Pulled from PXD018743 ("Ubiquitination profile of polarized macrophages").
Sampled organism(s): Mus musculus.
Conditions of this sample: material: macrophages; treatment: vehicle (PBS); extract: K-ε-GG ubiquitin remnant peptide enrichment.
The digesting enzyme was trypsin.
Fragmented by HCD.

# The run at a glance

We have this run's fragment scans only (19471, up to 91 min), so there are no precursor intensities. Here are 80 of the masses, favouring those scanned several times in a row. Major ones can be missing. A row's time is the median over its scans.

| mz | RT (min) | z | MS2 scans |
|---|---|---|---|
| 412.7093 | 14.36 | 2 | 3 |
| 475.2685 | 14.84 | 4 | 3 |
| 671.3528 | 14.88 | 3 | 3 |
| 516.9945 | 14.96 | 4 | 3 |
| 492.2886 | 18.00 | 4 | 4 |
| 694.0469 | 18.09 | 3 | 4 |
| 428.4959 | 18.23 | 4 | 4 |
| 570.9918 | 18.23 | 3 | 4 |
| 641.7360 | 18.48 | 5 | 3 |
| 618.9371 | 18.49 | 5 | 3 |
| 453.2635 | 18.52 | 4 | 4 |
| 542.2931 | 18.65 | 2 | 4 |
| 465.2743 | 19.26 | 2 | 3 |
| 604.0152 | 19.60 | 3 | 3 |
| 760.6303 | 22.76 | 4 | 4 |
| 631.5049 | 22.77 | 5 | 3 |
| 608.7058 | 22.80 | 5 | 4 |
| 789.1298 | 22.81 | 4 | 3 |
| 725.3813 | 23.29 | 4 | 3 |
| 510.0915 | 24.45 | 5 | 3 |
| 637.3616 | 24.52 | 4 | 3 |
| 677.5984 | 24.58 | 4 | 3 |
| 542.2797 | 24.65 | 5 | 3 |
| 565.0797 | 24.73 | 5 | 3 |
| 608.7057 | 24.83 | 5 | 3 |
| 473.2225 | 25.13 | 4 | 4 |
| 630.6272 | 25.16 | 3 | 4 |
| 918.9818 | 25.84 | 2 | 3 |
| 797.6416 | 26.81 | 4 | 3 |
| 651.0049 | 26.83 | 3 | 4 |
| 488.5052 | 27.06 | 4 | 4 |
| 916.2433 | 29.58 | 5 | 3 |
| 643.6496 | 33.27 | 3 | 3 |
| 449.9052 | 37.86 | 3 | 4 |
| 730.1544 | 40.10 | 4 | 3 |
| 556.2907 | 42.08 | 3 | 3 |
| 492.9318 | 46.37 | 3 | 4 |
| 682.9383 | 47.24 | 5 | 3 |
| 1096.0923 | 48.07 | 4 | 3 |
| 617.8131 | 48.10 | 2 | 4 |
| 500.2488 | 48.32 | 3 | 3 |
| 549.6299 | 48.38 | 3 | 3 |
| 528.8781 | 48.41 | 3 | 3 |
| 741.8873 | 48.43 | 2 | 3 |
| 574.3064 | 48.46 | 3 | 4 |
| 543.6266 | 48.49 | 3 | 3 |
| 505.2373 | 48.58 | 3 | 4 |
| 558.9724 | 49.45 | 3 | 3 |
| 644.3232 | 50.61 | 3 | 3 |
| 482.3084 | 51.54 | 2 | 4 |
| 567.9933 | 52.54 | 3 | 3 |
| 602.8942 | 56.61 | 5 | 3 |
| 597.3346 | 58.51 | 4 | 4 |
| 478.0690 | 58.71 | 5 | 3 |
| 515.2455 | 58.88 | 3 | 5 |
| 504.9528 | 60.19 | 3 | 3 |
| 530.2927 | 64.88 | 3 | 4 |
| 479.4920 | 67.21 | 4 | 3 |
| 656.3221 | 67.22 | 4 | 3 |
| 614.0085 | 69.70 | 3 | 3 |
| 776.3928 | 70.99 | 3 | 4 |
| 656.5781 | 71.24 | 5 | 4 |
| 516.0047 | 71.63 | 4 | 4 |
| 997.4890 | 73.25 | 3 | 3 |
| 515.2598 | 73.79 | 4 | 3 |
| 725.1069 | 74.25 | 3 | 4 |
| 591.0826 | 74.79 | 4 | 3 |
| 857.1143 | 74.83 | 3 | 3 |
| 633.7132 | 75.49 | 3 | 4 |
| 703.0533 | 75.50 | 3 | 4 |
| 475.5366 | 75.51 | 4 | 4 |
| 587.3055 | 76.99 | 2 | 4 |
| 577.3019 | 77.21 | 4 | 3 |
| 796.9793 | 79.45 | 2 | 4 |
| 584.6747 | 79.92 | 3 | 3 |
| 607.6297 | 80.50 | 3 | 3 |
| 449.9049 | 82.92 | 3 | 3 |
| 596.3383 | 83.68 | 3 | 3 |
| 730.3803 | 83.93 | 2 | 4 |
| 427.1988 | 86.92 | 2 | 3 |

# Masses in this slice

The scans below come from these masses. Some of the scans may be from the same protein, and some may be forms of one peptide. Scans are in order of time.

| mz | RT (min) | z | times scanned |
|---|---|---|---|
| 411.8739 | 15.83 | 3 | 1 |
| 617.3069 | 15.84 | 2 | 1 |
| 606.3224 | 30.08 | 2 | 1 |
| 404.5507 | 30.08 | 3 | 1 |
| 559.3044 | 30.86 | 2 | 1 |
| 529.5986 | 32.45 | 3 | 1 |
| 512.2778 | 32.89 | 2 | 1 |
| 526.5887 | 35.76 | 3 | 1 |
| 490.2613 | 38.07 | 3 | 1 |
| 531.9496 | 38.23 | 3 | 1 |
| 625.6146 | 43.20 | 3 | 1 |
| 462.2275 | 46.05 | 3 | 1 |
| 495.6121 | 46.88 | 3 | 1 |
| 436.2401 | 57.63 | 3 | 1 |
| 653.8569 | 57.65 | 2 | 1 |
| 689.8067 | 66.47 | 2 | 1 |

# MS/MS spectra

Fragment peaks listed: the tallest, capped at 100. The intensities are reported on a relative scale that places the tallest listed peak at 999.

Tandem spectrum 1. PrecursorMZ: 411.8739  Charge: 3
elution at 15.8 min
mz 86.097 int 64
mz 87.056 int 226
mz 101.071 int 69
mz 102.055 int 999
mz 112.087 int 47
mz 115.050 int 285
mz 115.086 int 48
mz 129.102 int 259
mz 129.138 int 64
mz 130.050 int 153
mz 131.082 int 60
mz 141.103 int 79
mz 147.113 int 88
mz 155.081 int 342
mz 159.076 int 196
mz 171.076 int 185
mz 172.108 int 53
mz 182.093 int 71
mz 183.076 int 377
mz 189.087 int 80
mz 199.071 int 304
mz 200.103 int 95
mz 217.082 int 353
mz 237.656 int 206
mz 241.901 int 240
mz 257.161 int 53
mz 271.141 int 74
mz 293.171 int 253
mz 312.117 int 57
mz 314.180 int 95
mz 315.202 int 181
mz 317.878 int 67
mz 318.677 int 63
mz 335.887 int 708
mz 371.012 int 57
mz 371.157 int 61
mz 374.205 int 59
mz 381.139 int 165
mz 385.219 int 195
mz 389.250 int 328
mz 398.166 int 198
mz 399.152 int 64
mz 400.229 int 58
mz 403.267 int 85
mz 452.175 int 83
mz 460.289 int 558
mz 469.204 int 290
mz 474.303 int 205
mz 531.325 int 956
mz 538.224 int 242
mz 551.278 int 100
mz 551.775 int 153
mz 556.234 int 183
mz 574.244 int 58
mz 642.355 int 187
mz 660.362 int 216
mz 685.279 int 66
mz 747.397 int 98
Interpretation: QAESASEAAK[GG]K [98%]
Source protein: B-cell receptor-associated protein 31 (Bcap31, Q61335)
Fragment matches: a1+ at 101.071 | imm E at 102.055 | y1-H2O+ at 129.102 | y1+ at 147.113 | a2+ at 172.108 | b2-H2O+ at 182.093 | b2-NH3+ at 183.076 | b2+ at 200.103 | b3-NH3+ at 312.117 | y6++ at 374.205 | internal-AAK[GG] at 385.219 | y2+ at 389.250 | b4-H2O+ at 398.166 | b4-NH3+ at 399.152 | y3+ at 460.289 | b5-H2O+ at 469.204 | y4+ at 531.325 | b6-H2O+ at 556.234 | b6+ at 574.244 | y5-H2O+ at 642.355 | y5+ at 660.362 | b7-H2O+ at 685.279 | y6+ at 747.397

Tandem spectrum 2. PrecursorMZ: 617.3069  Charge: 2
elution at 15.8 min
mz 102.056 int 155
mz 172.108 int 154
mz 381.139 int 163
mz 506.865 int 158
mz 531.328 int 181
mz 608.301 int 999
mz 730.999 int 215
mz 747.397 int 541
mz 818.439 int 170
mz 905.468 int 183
Interpretation: QAESASEAAK[GG]K [60%]; or QAESASEAAKK[GG] [30%]
Source protein: B-cell receptor-associated protein 31 (Bcap31, Q61335)
Fragment matches (top candidate): imm E at 102.056 | a2+ at 172.108 | y4+ at 531.328 | precursor-H2O++ at 608.301 | y6+ at 747.397 | y7+ at 818.439 | y8+ at 905.468

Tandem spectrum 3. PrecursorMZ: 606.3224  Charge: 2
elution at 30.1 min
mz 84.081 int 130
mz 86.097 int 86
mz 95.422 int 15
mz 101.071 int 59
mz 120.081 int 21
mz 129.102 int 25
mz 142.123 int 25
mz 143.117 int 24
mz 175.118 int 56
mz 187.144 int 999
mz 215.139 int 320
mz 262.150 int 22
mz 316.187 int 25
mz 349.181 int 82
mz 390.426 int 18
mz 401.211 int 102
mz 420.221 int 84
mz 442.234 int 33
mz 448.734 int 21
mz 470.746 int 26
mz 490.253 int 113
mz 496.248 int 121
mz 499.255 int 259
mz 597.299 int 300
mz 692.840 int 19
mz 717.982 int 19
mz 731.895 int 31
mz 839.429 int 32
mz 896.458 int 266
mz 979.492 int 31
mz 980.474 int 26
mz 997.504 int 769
Interpretation: TITGK[GG]TFSSR [99%]
Source protein: Actin-related protein 2/3 complex subunit 2 (Arpc2, Q9CVB6)
Fragment matches: imm L/I at 86.097 | imm F at 120.081 | y1+ at 175.118 | a2+ at 187.144 | b2+ at 215.139 | y2+ at 262.150 | b3+ at 316.187 | y3+ at 349.181 | internal-TGK[GG] at 401.211 | y6++ at 420.221 | y7++ at 448.734 | y8-H2O++ at 490.253 | y4+ at 496.248 | y8++ at 499.255 | y5+ at 597.299 | y6+ at 839.429 | y7+ at 896.458 | y8-H2O+ at 979.492 | y8-NH3+ at 980.474 | y8+ at 997.504

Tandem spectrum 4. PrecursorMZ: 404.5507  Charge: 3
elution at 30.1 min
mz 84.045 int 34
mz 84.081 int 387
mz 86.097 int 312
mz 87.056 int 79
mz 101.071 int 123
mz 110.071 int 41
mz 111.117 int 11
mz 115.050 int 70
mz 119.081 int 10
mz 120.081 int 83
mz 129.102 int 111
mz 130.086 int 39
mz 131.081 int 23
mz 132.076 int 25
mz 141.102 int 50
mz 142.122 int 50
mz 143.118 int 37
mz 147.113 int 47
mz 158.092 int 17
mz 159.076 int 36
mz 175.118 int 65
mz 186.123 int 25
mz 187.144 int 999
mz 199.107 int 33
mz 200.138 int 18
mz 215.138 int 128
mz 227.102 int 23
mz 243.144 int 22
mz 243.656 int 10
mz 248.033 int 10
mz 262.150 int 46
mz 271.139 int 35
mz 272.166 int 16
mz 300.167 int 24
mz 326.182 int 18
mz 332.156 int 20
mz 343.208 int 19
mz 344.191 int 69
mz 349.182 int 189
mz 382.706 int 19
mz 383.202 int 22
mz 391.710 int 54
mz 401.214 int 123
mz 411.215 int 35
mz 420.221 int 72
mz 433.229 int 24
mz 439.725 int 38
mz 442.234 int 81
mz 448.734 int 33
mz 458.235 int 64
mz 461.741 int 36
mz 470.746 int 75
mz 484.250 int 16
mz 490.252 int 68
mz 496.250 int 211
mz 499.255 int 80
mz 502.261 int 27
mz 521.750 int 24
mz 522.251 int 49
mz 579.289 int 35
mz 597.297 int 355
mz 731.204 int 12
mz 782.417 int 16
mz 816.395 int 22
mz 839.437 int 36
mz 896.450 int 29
The same neutral mass as scan 3, in a different charge state and at about the same time. The peaks in common include scan 3's y3+, y4+, y5+, y6+, y6++, y7+, y7++ and y8++.
Interpretation: TITGK[GG]TFSSR [99%]
Source protein: Actin-related protein 2/3 complex subunit 2 (Arpc2, Q9CVB6)
Fragment matches: imm L/I at 86.097 | imm F at 120.081 | internal-TG-CO at 131.081 | y1-NH3+ at 158.092 | internal-TG at 159.076 | y1+ at 175.118 | a2+ at 187.144 | b2+ at 215.138 | y2+ at 262.150 | internal-GK[GG] at 300.167 | internal-K[GG]T-H2O at 326.182 | y3-NH3+ at 332.156 | internal-K[GG]T at 344.191 | y3+ at 349.182 | internal-TGK[GG]-H2O at 383.202 | internal-TGK[GG] at 401.214 | y6-H2O++ at 411.215 | y6++ at 420.221 | y7-H2O++ at 439.725 | y7++ at 448.734 | y8-H2O++ at 490.252 | y4+ at 496.250 | y8++ at 499.255 | internal-TGK[GG]T at 502.261 | y5-H2O+ at 579.289 | y5+ at 597.297 | y6+ at 839.437 | y7+ at 896.450

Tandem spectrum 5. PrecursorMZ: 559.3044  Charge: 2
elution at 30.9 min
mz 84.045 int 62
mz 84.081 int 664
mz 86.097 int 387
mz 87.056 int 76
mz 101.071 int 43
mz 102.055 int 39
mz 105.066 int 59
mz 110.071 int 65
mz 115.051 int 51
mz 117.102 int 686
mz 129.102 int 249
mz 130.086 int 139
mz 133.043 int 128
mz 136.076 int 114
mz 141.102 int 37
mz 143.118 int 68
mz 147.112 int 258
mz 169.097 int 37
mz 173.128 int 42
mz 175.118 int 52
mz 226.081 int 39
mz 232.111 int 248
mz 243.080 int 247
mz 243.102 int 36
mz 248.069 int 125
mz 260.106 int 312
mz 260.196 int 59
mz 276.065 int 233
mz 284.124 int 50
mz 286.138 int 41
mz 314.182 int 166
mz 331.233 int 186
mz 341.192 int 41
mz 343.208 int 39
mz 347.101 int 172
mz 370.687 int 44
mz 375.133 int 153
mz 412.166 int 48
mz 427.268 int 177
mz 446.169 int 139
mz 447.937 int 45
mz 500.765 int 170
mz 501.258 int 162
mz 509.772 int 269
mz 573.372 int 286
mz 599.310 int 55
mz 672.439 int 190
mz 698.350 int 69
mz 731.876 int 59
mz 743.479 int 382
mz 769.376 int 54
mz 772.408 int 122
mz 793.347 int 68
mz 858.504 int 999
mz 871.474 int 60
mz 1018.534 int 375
Interpretation: VC[Carbamidomethyl]DAVK[GG]ALK [99%]
Source protein: Deoxyribose-phosphate aldolase (Dera, Q91YP3)
Fragment matches: imm K-NH3 at 84.081 | imm L/I at 86.097 | y1-H2O+ at 129.102 | y1-NH3+ at 130.086 | imm C(cam) at 133.043 | y1+ at 147.112 | a2+ at 232.111 | internal-C[Carbamidomethyl]D-CO at 248.069 | b2+ at 260.106 | y2+ at 260.196 | internal-C[Carbamidomethyl]D at 276.065 | internal-DAV at 286.138 | internal-K[GG]A at 314.182 | y3+ at 331.233 | internal-C[Carbamidomethyl]DA at 347.101 | b3+ at 375.133 | internal-K[GG]AL at 427.268 | b4+ at 446.169 | y8-H2O++ at 500.765 | y8-NH3++ at 501.258 | y8++ at 509.772 | y4+ at 573.372 | y5+ at 672.439 | y6+ at 743.479 | b6-H2O+ at 769.376 | y7+ at 858.504 | y8+ at 1018.534

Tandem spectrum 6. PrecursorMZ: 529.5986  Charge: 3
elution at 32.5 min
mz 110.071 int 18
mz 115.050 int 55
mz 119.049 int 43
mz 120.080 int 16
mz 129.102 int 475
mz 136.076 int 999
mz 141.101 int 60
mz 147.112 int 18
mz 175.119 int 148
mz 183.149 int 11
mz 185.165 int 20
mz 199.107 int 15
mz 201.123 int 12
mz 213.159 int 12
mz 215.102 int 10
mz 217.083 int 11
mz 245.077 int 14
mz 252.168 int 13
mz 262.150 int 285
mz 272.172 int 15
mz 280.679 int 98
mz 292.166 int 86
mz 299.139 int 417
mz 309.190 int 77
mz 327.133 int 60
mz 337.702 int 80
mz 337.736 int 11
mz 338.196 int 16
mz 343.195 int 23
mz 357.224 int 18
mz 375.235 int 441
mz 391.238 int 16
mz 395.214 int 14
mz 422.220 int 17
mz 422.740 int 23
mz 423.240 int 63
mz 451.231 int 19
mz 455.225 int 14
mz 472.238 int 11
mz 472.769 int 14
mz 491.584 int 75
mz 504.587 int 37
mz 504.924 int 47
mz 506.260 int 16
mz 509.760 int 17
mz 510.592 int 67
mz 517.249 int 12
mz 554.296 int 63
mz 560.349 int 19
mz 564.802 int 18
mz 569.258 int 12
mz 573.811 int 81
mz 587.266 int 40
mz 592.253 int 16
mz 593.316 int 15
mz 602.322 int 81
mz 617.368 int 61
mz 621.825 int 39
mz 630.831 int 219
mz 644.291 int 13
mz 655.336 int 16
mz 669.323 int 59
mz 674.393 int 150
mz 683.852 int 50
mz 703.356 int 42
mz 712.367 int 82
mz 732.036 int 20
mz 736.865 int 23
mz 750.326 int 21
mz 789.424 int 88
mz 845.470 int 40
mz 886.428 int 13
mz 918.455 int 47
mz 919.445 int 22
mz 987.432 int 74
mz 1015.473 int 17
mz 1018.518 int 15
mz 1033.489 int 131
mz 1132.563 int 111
Interpretation: YYK[GG]VDEN[Deamidated]GKISR [80%]
Source protein: Ubiquitin-ribosomal protein eS31 fusion protein (Rps27a, P62983), if the peptide is right
Fragment matches: imm Y at 136.076 | y1+ at 175.119 | internal-IS at 201.123 | internal-VD at 215.102 | internal-DE-CO at 217.083 | internal-DE at 245.077 | y4++ at 252.168 | y2+ at 262.150 | y5++ at 280.679 | a2+ at 299.139 | b2+ at 327.133 | y6++ at 338.196 | y3-H2O+ at 357.224 | y3+ at 375.235 | y9++ at 509.760 | y5+ at 560.349 | y10-H2O++ at 621.825 | y10++ at 630.831 | y11-H2O++ at 703.356 | y11++ at 712.367 | y8+ at 919.445 | y9+ at 1018.518

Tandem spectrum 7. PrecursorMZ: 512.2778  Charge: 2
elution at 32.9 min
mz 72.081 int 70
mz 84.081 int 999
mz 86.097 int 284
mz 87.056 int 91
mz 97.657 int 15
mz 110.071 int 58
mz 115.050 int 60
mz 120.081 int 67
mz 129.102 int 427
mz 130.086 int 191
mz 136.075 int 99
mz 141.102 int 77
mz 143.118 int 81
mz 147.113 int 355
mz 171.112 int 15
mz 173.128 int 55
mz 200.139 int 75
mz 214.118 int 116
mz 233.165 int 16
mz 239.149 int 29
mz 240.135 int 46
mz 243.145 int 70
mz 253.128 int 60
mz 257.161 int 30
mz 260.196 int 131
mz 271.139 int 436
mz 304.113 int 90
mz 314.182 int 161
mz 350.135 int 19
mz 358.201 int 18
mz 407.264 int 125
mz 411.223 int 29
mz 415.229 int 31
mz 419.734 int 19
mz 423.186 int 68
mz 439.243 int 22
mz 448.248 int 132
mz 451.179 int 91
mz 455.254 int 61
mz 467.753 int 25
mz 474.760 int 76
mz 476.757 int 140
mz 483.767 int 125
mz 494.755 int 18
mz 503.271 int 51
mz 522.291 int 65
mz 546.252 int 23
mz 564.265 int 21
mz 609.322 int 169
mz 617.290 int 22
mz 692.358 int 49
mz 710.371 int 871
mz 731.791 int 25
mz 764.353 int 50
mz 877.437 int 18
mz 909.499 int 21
Interpretation: AK[GG]TSDFLK [99%]
Source protein: Actin-related protein 2/3 complex subunit 2 (Arpc2, Q9CVB6)
Fragment matches: imm K-NH3 at 84.081 | imm L/I at 86.097 | imm F at 120.081 | y1-H2O+ at 129.102 | y1-NH3+ at 130.086 | y1+ at 147.113 | y2+ at 260.196 | internal-TSD at 304.113 | b2+ at 314.182 | internal-SDF at 350.135 | y3+ at 407.264 | b3+ at 415.229 | internal-TSDF at 451.179 | y7-H2O++ at 467.753 | y7++ at 476.757 | precursor-H2O++ at 503.271 | y4+ at 522.291 | internal-K[GG]TSD at 546.252 | y5+ at 609.322 | b5+ at 617.290 | y6-H2O+ at 692.358 | y6+ at 710.371 | b6+ at 764.353 | b7+ at 877.437

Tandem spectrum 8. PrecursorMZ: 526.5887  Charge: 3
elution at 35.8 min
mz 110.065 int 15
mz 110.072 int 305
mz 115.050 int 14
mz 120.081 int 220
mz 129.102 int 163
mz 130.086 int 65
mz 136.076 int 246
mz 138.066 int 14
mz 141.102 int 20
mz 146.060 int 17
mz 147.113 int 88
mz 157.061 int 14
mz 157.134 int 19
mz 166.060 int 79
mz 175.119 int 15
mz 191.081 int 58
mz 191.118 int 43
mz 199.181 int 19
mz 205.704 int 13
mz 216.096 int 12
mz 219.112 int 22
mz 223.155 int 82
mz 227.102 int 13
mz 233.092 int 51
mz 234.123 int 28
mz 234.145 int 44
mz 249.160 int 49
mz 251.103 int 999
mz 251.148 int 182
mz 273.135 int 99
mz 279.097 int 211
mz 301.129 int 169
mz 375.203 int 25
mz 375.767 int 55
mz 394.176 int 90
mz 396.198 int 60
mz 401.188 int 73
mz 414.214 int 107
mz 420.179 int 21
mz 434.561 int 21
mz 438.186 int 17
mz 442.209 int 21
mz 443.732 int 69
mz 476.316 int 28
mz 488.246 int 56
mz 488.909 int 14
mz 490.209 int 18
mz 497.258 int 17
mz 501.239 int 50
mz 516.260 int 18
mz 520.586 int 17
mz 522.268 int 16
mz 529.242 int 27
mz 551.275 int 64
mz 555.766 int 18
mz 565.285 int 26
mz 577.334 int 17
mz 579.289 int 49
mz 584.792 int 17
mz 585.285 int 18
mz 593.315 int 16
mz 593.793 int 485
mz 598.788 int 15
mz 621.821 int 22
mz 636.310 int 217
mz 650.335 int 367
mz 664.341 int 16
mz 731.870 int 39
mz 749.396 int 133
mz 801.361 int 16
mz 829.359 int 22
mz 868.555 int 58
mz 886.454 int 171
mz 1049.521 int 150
Interpretation: DYLHYHIK[GG]C[Carbamidomethyl]SK [99%]
Source protein: Actin-related protein 2/3 complex subunit 2 (Arpc2, Q9CVB6)
Fragment matches: imm H at 110.072 | y1-H2O+ at 129.102 | y1-NH3+ at 130.086 | imm Y at 136.076 | y1+ at 147.113 | internal-LH-CO at 223.155 | y2+ at 234.145 | a2+ at 251.103 | internal-LH at 251.148 | internal-HY-CO at 273.135 | b2+ at 279.097 | internal-HY at 301.129 | y5++ at 375.203 | y3+ at 394.176 | y8+++ at 396.198 | internal-YLH at 414.214 | internal-HYH at 438.186 | y6++ at 443.732 | y10+++ at 488.246 | internal-K[GG]C[Carbamidomethyl]S at 490.209 | y7-H2O++ at 516.260 | precursor-H2O+++ at 520.586 | b4+ at 529.242 | internal-LHYH at 551.275 | y8-H2O++ at 584.792 | y8-NH3++ at 585.285 | y8++ at 593.793 | y4+ at 636.310 | y9++ at 650.335 | y10++ at 731.870 | y5+ at 749.396 | b6+ at 829.359 | y6+ at 886.454 | y7+ at 1049.521

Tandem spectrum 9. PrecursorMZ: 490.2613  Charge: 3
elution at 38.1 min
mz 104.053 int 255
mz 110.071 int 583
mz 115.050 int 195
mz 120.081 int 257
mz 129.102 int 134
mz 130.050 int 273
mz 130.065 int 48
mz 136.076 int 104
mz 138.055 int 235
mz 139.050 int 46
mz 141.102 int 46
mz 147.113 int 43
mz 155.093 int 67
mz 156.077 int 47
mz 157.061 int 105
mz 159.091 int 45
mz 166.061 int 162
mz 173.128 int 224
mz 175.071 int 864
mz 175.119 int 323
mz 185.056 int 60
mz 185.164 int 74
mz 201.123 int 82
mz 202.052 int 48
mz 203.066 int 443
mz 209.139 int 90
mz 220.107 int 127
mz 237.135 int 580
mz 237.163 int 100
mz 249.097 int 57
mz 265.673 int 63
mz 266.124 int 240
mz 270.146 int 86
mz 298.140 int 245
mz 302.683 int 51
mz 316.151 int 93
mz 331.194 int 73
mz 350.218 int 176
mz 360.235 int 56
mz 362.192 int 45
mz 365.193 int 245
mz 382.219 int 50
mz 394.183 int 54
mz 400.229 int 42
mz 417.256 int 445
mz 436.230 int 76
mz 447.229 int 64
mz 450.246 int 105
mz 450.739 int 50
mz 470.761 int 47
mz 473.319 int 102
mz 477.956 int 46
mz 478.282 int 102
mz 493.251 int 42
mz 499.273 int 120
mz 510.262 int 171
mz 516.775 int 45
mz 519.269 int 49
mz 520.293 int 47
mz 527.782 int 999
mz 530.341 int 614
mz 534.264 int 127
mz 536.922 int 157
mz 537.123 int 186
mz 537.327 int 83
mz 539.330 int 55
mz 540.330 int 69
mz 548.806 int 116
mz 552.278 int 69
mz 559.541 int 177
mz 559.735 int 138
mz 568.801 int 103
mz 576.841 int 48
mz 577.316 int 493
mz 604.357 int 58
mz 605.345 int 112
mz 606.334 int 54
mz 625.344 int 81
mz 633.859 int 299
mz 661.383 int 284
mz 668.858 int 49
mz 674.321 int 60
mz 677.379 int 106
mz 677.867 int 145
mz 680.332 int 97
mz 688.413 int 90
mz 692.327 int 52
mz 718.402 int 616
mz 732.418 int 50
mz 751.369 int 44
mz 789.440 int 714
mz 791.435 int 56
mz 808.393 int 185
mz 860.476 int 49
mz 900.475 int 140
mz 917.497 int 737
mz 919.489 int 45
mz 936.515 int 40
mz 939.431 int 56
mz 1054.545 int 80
Interpretation: DSIVHQAGMLK[GG]R [99%]
Source protein: Actin-related protein 2/3 complex subunit 2 (Arpc2, Q9CVB6)
Fragment matches: imm M at 104.053 | imm H at 110.071 | internal-SI-CO at 173.128 | a2+ at 175.071 | y1+ at 175.119 | b2-H2O+ at 185.056 | internal-SI at 201.123 | b2+ at 203.066 | internal-VH-CO at 209.139 | internal-VH at 237.135 | y3++ at 265.673 | internal-HQ at 266.124 | b3-H2O+ at 298.140 | b3+ at 316.151 | y4++ at 331.194 | internal-IVH at 350.218 | internal-VHQ at 365.193 | internal-HQAG at 394.183 | y2-NH3+ at 400.229 | y2+ at 417.256 | internal-VHQA at 436.230 | y7-NH3++ at 450.739 | y8-NH3++ at 519.269 | y8++ at 527.782 | y3+ at 530.341 | b5-H2O+ at 534.264 | b5+ at 552.278 | y9-NH3++ at 568.801 | y9++ at 577.316 | y10-NH3++ at 625.344 | y10++ at 633.859 | y4+ at 661.383 | y11-NH3++ at 668.858 | y11++ at 677.379 | b6+ at 680.332 | y5+ at 718.402 | b7+ at 751.369 | y6+ at 789.440 | b8+ at 808.393 | y7-NH3+ at 900.475 | y7+ at 917.497 | b9+ at 939.431

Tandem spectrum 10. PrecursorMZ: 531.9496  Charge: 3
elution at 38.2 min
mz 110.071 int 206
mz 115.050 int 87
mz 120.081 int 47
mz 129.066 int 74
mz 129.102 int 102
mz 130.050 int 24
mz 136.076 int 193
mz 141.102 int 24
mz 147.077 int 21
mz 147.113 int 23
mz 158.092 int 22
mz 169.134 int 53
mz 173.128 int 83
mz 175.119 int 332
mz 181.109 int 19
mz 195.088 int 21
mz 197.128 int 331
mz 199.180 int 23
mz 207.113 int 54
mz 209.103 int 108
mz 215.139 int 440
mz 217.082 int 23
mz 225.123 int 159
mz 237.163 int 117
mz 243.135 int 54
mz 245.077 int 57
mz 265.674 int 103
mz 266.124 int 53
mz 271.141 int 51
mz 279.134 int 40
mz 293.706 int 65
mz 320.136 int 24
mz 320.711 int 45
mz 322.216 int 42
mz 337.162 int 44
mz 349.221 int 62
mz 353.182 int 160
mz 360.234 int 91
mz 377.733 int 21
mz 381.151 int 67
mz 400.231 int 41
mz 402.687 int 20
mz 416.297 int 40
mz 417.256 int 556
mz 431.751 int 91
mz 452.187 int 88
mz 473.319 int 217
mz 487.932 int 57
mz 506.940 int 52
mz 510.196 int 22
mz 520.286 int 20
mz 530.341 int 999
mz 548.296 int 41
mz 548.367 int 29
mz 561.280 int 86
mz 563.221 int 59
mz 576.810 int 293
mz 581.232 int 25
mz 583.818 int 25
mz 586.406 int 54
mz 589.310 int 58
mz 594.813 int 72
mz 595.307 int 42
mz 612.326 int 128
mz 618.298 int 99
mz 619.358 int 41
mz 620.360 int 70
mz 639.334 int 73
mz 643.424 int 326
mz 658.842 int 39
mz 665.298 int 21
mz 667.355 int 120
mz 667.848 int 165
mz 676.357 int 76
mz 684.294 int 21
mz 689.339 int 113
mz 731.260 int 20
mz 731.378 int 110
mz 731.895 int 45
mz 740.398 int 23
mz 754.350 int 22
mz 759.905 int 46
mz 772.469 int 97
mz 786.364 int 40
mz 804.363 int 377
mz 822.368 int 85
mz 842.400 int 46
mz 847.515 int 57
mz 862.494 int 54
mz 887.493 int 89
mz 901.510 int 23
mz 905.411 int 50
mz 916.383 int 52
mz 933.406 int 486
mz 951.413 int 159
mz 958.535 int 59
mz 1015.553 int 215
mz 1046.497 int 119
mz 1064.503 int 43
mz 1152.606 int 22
Interpretation: ELQAHGADELLK[GG]R [99%]
Source protein: Actin-related protein 2/3 complex subunit 2 (Arpc2, Q9CVB6)
Fragment matches: imm H at 110.071 | internal-GA at 129.066 | y1-NH3+ at 158.092 | y1+ at 175.119 | internal-AH-CO at 181.109 | internal-HG at 195.088 | internal-AH at 209.103 | a2+ at 215.139 | internal-DE-CO at 217.082 | b2-H2O+ at 225.123 | b2+ at 243.135 | internal-DE at 245.077 | y3++ at 265.674 | internal-AHG at 266.124 | y4++ at 322.216 | internal-QAH at 337.162 | b3-H2O+ at 353.182 | y5-H2O++ at 377.733 | internal-HGAD at 381.151 | y2-NH3+ at 400.231 | b8-H2O++ at 402.687 | y2+ at 417.256 | y3+ at 530.341 | b5-H2O+ at 561.280 | y9++ at 576.810 | y10++ at 612.326 | b6-H2O+ at 618.298 | y4+ at 643.424 | y11-H2O++ at 667.355 | y11-NH3++ at 667.848 | y11++ at 676.357 | b7-H2O+ at 689.339 | y5+ at 772.469 | b8-H2O+ at 804.363 | b8+ at 822.368 | y6+ at 887.493 | b9-H2O+ at 933.406 | b9+ at 951.413 | y7+ at 958.535 | y8+ at 1015.553 | b10-H2O+ at 1046.497 | b10+ at 1064.503 | y9+ at 1152.606

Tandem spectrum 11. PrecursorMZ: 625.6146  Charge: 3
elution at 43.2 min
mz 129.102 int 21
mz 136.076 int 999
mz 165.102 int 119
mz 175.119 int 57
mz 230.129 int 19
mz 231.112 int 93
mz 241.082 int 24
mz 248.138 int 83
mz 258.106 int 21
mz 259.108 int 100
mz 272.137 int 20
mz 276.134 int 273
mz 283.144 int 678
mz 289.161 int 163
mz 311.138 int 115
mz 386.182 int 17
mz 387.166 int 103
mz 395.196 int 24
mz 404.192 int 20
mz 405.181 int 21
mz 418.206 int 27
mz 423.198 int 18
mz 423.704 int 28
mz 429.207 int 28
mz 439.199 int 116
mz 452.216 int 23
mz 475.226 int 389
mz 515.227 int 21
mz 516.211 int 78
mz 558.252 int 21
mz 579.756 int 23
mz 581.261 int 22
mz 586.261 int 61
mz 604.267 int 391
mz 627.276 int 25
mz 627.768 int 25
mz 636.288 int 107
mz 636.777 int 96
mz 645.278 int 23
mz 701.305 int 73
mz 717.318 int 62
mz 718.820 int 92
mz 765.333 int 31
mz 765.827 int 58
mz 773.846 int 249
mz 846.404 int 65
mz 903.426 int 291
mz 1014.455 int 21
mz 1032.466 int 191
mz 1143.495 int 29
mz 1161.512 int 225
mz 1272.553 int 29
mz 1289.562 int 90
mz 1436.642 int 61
Interpretation: YFQFQEEGK[GG]EGENR [99%]
Source protein: Actin-related protein 2/3 complex subunit 2 (Arpc2, Q9CVB6)
Fragment matches: imm Y at 136.076 | y1+ at 175.119 | internal-FQ-CO at 248.138 | internal-QE at 258.106 | y2-NH3+ at 272.137 | internal-FQ at 276.134 | a2+ at 283.144 | y2+ at 289.161 | b2+ at 311.138 | internal-QFQ at 404.192 | y3+ at 418.206 | internal-FQF at 423.198 | y6++ at 423.704 | internal-EGK[GG] at 429.207 | b3+ at 439.199 | y7++ at 452.216 | y4+ at 475.226 | internal-EEGK[GG] at 558.252 | y9++ at 581.261 | b4+ at 586.261 | y5+ at 604.267 | b9-H2O++ at 627.276 | b9-NH3++ at 627.768 | b9++ at 636.288 | y10-NH3++ at 636.777 | y11++ at 718.820 | y12-H2O++ at 773.846 | y6+ at 846.404 | y7+ at 903.426 | y8-H2O+ at 1014.455 | y8+ at 1032.466 | y9-H2O+ at 1143.495 | y9+ at 1161.512 | y10-NH3+ at 1272.553 | y10+ at 1289.562 | y11+ at 1436.642

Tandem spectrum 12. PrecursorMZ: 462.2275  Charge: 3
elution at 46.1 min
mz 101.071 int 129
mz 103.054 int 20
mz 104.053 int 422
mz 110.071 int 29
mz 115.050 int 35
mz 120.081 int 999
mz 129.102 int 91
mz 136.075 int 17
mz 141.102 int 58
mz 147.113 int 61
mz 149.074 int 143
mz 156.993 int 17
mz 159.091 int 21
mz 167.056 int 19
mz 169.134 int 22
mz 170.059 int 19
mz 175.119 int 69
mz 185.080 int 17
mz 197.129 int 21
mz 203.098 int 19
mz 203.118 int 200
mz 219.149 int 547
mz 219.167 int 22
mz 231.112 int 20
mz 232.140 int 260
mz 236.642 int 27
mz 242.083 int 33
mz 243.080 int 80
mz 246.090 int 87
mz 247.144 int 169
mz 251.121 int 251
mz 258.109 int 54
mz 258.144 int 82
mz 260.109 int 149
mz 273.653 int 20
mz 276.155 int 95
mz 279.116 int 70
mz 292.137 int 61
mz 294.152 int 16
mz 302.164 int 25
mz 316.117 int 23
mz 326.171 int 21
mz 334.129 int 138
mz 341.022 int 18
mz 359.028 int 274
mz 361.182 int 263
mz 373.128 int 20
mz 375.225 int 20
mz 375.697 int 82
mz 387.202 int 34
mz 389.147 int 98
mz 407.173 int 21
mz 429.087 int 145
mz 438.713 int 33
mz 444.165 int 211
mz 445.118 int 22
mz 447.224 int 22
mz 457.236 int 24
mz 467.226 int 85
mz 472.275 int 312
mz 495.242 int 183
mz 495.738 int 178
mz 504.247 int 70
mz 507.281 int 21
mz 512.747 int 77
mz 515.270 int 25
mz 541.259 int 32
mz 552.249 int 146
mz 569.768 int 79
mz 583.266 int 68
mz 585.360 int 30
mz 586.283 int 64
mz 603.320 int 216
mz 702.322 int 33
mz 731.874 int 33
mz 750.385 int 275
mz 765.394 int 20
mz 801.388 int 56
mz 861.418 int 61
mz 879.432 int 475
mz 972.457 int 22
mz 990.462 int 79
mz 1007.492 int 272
Interpretation: VFMQEFK[GG]EGR [99%]
Source protein: Actin-related protein 2/3 complex subunit 2 (Arpc2, Q9CVB6)
Fragment matches: imm Q at 101.071 | imm M at 104.053 | imm F at 120.081 | y1+ at 175.119 | a2+ at 219.149 | y2+ at 232.140 | b2+ at 247.144 | internal-FM-CO at 251.121 | internal-QE at 258.109 | internal-FM at 279.116 | y4++ at 302.164 | y3+ at 361.182 | y5++ at 375.697 | internal-MQE at 389.147 | internal-FMQ at 407.173 | y7-H2O++ at 495.242 | y7-NH3++ at 495.738 | y7++ at 504.247 | b7++ at 512.747 | y8++ at 569.768 | y4+ at 603.320 | y5+ at 750.385 | y6-H2O+ at 861.418 | y6+ at 879.432 | y7-NH3+ at 990.462 | y7+ at 1007.492

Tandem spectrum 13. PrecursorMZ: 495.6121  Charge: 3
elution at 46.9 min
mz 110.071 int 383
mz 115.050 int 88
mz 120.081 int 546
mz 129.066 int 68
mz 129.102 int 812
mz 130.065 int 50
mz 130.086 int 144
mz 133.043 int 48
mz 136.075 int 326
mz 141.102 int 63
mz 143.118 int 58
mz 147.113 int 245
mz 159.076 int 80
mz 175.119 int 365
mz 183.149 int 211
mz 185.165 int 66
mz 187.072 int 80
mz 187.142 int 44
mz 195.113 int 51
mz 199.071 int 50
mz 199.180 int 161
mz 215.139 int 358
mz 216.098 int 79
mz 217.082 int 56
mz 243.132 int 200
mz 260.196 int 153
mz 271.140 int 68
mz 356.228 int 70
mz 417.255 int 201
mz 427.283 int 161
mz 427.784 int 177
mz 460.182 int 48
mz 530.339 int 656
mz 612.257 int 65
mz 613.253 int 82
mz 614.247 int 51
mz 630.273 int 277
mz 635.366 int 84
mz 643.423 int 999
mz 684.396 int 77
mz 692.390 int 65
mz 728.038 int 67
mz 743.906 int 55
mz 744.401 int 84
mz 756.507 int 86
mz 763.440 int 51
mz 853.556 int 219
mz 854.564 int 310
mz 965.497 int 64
Interpretation: IEDASNPLLLK[GG]R at M+2 [75%]; or IEDASN[Deamidated]PLLLK[GG]R at M+1 [15%]
Source protein: MAP kinase-activated protein kinase 2 (Mapkapk2, P49138)
Fragment matches (top candidate): internal-AS at 159.076 | y1+ at 175.119 | internal-DA at 187.072 | a2+ at 215.139 | b2+ at 243.132 | internal-LK[GG] at 356.228 | y2+ at 417.255 | y6++ at 427.283 | y6++ isotope at 427.784 | y3+ at 530.339 | b6-H2O+ at 612.257 | b6+ at 630.273 | y4+ at 643.423 | y5+ at 756.507 | y6+ at 853.556 | y6+ isotope at 854.564

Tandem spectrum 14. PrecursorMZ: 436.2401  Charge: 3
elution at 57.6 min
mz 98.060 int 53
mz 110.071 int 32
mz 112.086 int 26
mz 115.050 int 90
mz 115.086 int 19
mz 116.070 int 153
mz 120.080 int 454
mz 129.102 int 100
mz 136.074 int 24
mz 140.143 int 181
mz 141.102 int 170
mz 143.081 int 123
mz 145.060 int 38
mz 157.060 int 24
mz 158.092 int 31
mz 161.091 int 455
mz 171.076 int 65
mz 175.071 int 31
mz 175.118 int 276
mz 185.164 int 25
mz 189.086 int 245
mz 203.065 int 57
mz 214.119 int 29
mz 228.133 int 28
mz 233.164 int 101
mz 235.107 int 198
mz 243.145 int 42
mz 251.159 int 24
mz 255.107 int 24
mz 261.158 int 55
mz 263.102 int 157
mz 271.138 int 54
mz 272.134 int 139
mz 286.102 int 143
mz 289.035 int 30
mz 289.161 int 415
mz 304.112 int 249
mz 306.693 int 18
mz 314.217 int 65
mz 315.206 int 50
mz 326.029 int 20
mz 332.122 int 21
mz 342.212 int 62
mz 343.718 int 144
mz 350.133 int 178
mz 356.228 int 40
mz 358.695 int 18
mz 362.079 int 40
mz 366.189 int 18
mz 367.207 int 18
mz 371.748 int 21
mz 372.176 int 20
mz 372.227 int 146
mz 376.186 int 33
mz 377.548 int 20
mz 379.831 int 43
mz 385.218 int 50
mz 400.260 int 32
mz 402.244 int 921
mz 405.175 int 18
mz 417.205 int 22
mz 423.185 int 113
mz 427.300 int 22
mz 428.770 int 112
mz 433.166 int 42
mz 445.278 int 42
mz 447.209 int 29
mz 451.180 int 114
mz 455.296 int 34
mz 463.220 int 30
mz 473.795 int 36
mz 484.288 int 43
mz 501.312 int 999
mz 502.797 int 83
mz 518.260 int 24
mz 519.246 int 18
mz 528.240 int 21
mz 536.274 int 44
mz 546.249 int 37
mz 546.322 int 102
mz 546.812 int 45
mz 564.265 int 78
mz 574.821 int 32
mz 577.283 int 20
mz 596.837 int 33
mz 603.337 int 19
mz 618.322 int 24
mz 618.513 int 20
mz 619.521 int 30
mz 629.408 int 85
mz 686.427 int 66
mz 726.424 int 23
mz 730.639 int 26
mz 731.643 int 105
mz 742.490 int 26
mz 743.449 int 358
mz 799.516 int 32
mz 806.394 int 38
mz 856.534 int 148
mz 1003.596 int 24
Interpretation: TSDFLK[GG]VLNR [99%]
Source protein: Actin-related protein 2/3 complex subunit 2 (Arpc2, Q9CVB6)
Fragment matches: imm R-NH3 at 112.086 | imm F at 120.080 | y1-NH3+ at 158.092 | a2+ at 161.091 | b2-H2O+ at 171.076 | internal-SD-CO at 175.071 | y1+ at 175.118 | b2+ at 189.086 | internal-SD at 203.065 | internal-LN at 228.133 | internal-FL-CO at 233.164 | internal-DF-CO at 235.107 | y4++ at 251.159 | internal-FL at 261.158 | internal-DF at 263.102 | y2-NH3+ at 272.134 | b3-H2O+ at 286.102 | y2+ at 289.161 | b3+ at 304.112 | internal-K[GG]V-CO at 314.217 | internal-SDF-H2O at 332.122 | internal-K[GG]V at 342.212 | internal-SDF at 350.133 | internal-LK[GG] at 356.228 | y5++ at 372.227 | internal-DFL at 376.186 | y3-NH3+ at 385.218 | y3+ at 402.244 | a4+ at 423.185 | y6++ at 428.770 | b4-H2O+ at 433.166 | b4+ at 451.180 | internal-LK[GG]V at 455.296 | internal-SDFL at 463.220 | y4-NH3+ at 484.288 | y4+ at 501.312 | b5-H2O+ at 546.249 | b5+ at 564.265 | y9++ at 603.337 | internal-DFLK[GG] at 618.322 | y5-NH3+ at 726.424 | y5+ at 743.449 | b6+ at 806.394 | y6+ at 856.534 | y7+ at 1003.596

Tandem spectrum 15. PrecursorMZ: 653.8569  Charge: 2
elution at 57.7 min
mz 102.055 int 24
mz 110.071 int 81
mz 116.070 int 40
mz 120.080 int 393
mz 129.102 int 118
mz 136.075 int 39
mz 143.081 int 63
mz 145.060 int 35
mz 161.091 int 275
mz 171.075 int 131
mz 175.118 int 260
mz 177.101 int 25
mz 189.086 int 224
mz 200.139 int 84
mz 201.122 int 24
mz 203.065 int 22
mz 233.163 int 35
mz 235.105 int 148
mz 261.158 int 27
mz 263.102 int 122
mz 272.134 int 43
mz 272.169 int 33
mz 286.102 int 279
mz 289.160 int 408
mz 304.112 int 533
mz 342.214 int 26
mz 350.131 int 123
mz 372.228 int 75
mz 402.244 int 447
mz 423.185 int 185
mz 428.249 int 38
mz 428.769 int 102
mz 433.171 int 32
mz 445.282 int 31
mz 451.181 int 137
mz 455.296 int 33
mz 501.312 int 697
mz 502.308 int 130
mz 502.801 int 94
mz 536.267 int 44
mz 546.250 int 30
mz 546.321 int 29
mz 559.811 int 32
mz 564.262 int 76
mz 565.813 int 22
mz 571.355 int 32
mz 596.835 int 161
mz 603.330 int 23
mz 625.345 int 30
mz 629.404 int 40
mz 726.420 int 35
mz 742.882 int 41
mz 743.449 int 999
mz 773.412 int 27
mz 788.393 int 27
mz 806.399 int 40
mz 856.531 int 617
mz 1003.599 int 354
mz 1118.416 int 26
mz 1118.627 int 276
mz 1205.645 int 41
The same neutral mass as scan 14, at another charge and at about the same time. The peaks in common include that scan's y3+, y4+, y5+, y5++, y6+, y6++, y7+ and y9++.
Interpretation: TSDFLK[GG]VLNR [99%]
Source protein: Actin-related protein 2/3 complex subunit 2 (Arpc2, Q9CVB6)
Fragment matches: imm F at 120.080 | a2+ at 161.091 | b2-H2O+ at 171.075 | y1+ at 175.118 | b2+ at 189.086 | internal-SD at 203.065 | internal-FL-CO at 233.163 | internal-DF-CO at 235.105 | internal-FL at 261.158 | internal-DF at 263.102 | y2-NH3+ at 272.134 | b3-H2O+ at 286.102 | y2+ at 289.160 | b3+ at 304.112 | internal-K[GG]V at 342.214 | internal-SDF at 350.131 | y5++ at 372.228 | y3+ at 402.244 | a4+ at 423.185 | y6++ at 428.769 | b4-H2O+ at 433.171 | b4+ at 451.181 | internal-LK[GG]V at 455.296 | y4+ at 501.312 | y7++ at 502.308 | a5+ at 536.267 | b5-H2O+ at 546.250 | y8++ at 559.811 | b5+ at 564.262 | y9++ at 603.330 | y5-NH3+ at 726.420 | y5+ at 743.449 | b6-H2O+ at 788.393 | b6+ at 806.399 | y6+ at 856.531 | y7+ at 1003.599 | y8+ at 1118.627

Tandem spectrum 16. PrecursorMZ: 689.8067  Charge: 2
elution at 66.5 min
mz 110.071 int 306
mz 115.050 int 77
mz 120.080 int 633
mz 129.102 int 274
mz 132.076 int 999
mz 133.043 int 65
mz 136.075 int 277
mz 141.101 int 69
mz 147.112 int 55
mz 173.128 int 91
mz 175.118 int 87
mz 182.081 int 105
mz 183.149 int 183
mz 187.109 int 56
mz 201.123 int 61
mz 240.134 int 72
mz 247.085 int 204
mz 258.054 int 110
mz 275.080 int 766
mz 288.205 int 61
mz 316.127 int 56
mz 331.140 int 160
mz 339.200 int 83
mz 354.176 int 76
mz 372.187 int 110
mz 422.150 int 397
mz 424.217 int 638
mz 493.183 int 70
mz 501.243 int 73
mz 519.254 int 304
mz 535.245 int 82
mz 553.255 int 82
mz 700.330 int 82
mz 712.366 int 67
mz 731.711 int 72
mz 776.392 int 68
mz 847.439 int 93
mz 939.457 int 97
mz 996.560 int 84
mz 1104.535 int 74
Interpretation: NC[Carbamidomethyl]FASVFEK[GG]Y [99%]
Source protein: Actin-related protein 2/3 complex subunit 2 (Arpc2, Q9CVB6)
Fragment matches: imm F at 120.080 | imm C(cam) at 133.043 | imm Y at 136.075 | y1+ at 182.081 | internal-SV at 187.109 | a2+ at 247.085 | b2-NH3+ at 258.054 | b2+ at 275.080 | internal-EK[GG]-H2O at 354.176 | internal-EK[GG] at 372.187 | b3+ at 422.150 | y2+ at 424.217 | b4+ at 493.183 | internal-FEK[GG]-H2O at 501.243 | internal-FEK[GG] at 519.254 | y3-H2O+ at 535.245 | y3+ at 553.255 | y4+ at 700.330 | y7-H2O+ at 939.457 | y8+ at 1104.535

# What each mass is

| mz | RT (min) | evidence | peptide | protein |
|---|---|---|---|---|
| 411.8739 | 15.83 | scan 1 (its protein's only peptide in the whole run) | QAESASEAAK[GG]K | Bcap31 (rests on one peptide) |
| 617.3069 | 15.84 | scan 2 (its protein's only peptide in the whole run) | QAESASEAAK[GG]K (site uncertain) | Bcap31 (rests on one peptide) |
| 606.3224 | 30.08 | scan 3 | TITGK[GG]TFSSR | Arpc2 |
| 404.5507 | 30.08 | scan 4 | TITGK[GG]TFSSR | Arpc2 |
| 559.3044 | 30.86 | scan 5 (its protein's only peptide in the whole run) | VC[Carbamidomethyl]DAVK[GG]ALK | Dera (rests on one peptide) |
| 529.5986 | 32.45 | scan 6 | YYK[GG]VDEN[Deamidated]GKISR (uncertain) | Rps27a, if the peptide is right |
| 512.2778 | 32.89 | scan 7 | AK[GG]TSDFLK | Arpc2 |
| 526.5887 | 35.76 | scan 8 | DYLHYHIK[GG]C[Carbamidomethyl]SK | Arpc2 |
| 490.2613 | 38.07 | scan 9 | DSIVHQAGMLK[GG]R | Arpc2 |
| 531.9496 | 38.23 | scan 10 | ELQAHGADELLK[GG]R | Arpc2 |
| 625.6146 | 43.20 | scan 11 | YFQFQEEGK[GG]EGENR | Arpc2 |
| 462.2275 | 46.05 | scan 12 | VFMQEFK[GG]EGR | Arpc2 |
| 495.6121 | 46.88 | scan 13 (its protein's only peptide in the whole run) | IEDASNPLLLK[GG]R at M+2 (uncertain) | Mapkapk2 (rests on one peptide) |
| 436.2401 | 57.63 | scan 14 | TSDFLK[GG]VLNR | Arpc2 |
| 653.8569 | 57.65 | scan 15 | TSDFLK[GG]VLNR | Arpc2 |
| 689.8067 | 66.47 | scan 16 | NC[Carbamidomethyl]FASVFEK[GG]Y | Arpc2 |

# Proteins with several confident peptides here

- Scans 3, 4, 7, 8, 9, 10, 11, 12, 14, 15 and 16: 9 peptides of Actin-related protein 2/3 complex subunit 2 (Arpc2, Q9CVB6). These scans cover residues 66-78, 107-141, 180-189, 249-259, 268-279 and 291-300 of its 300 residues.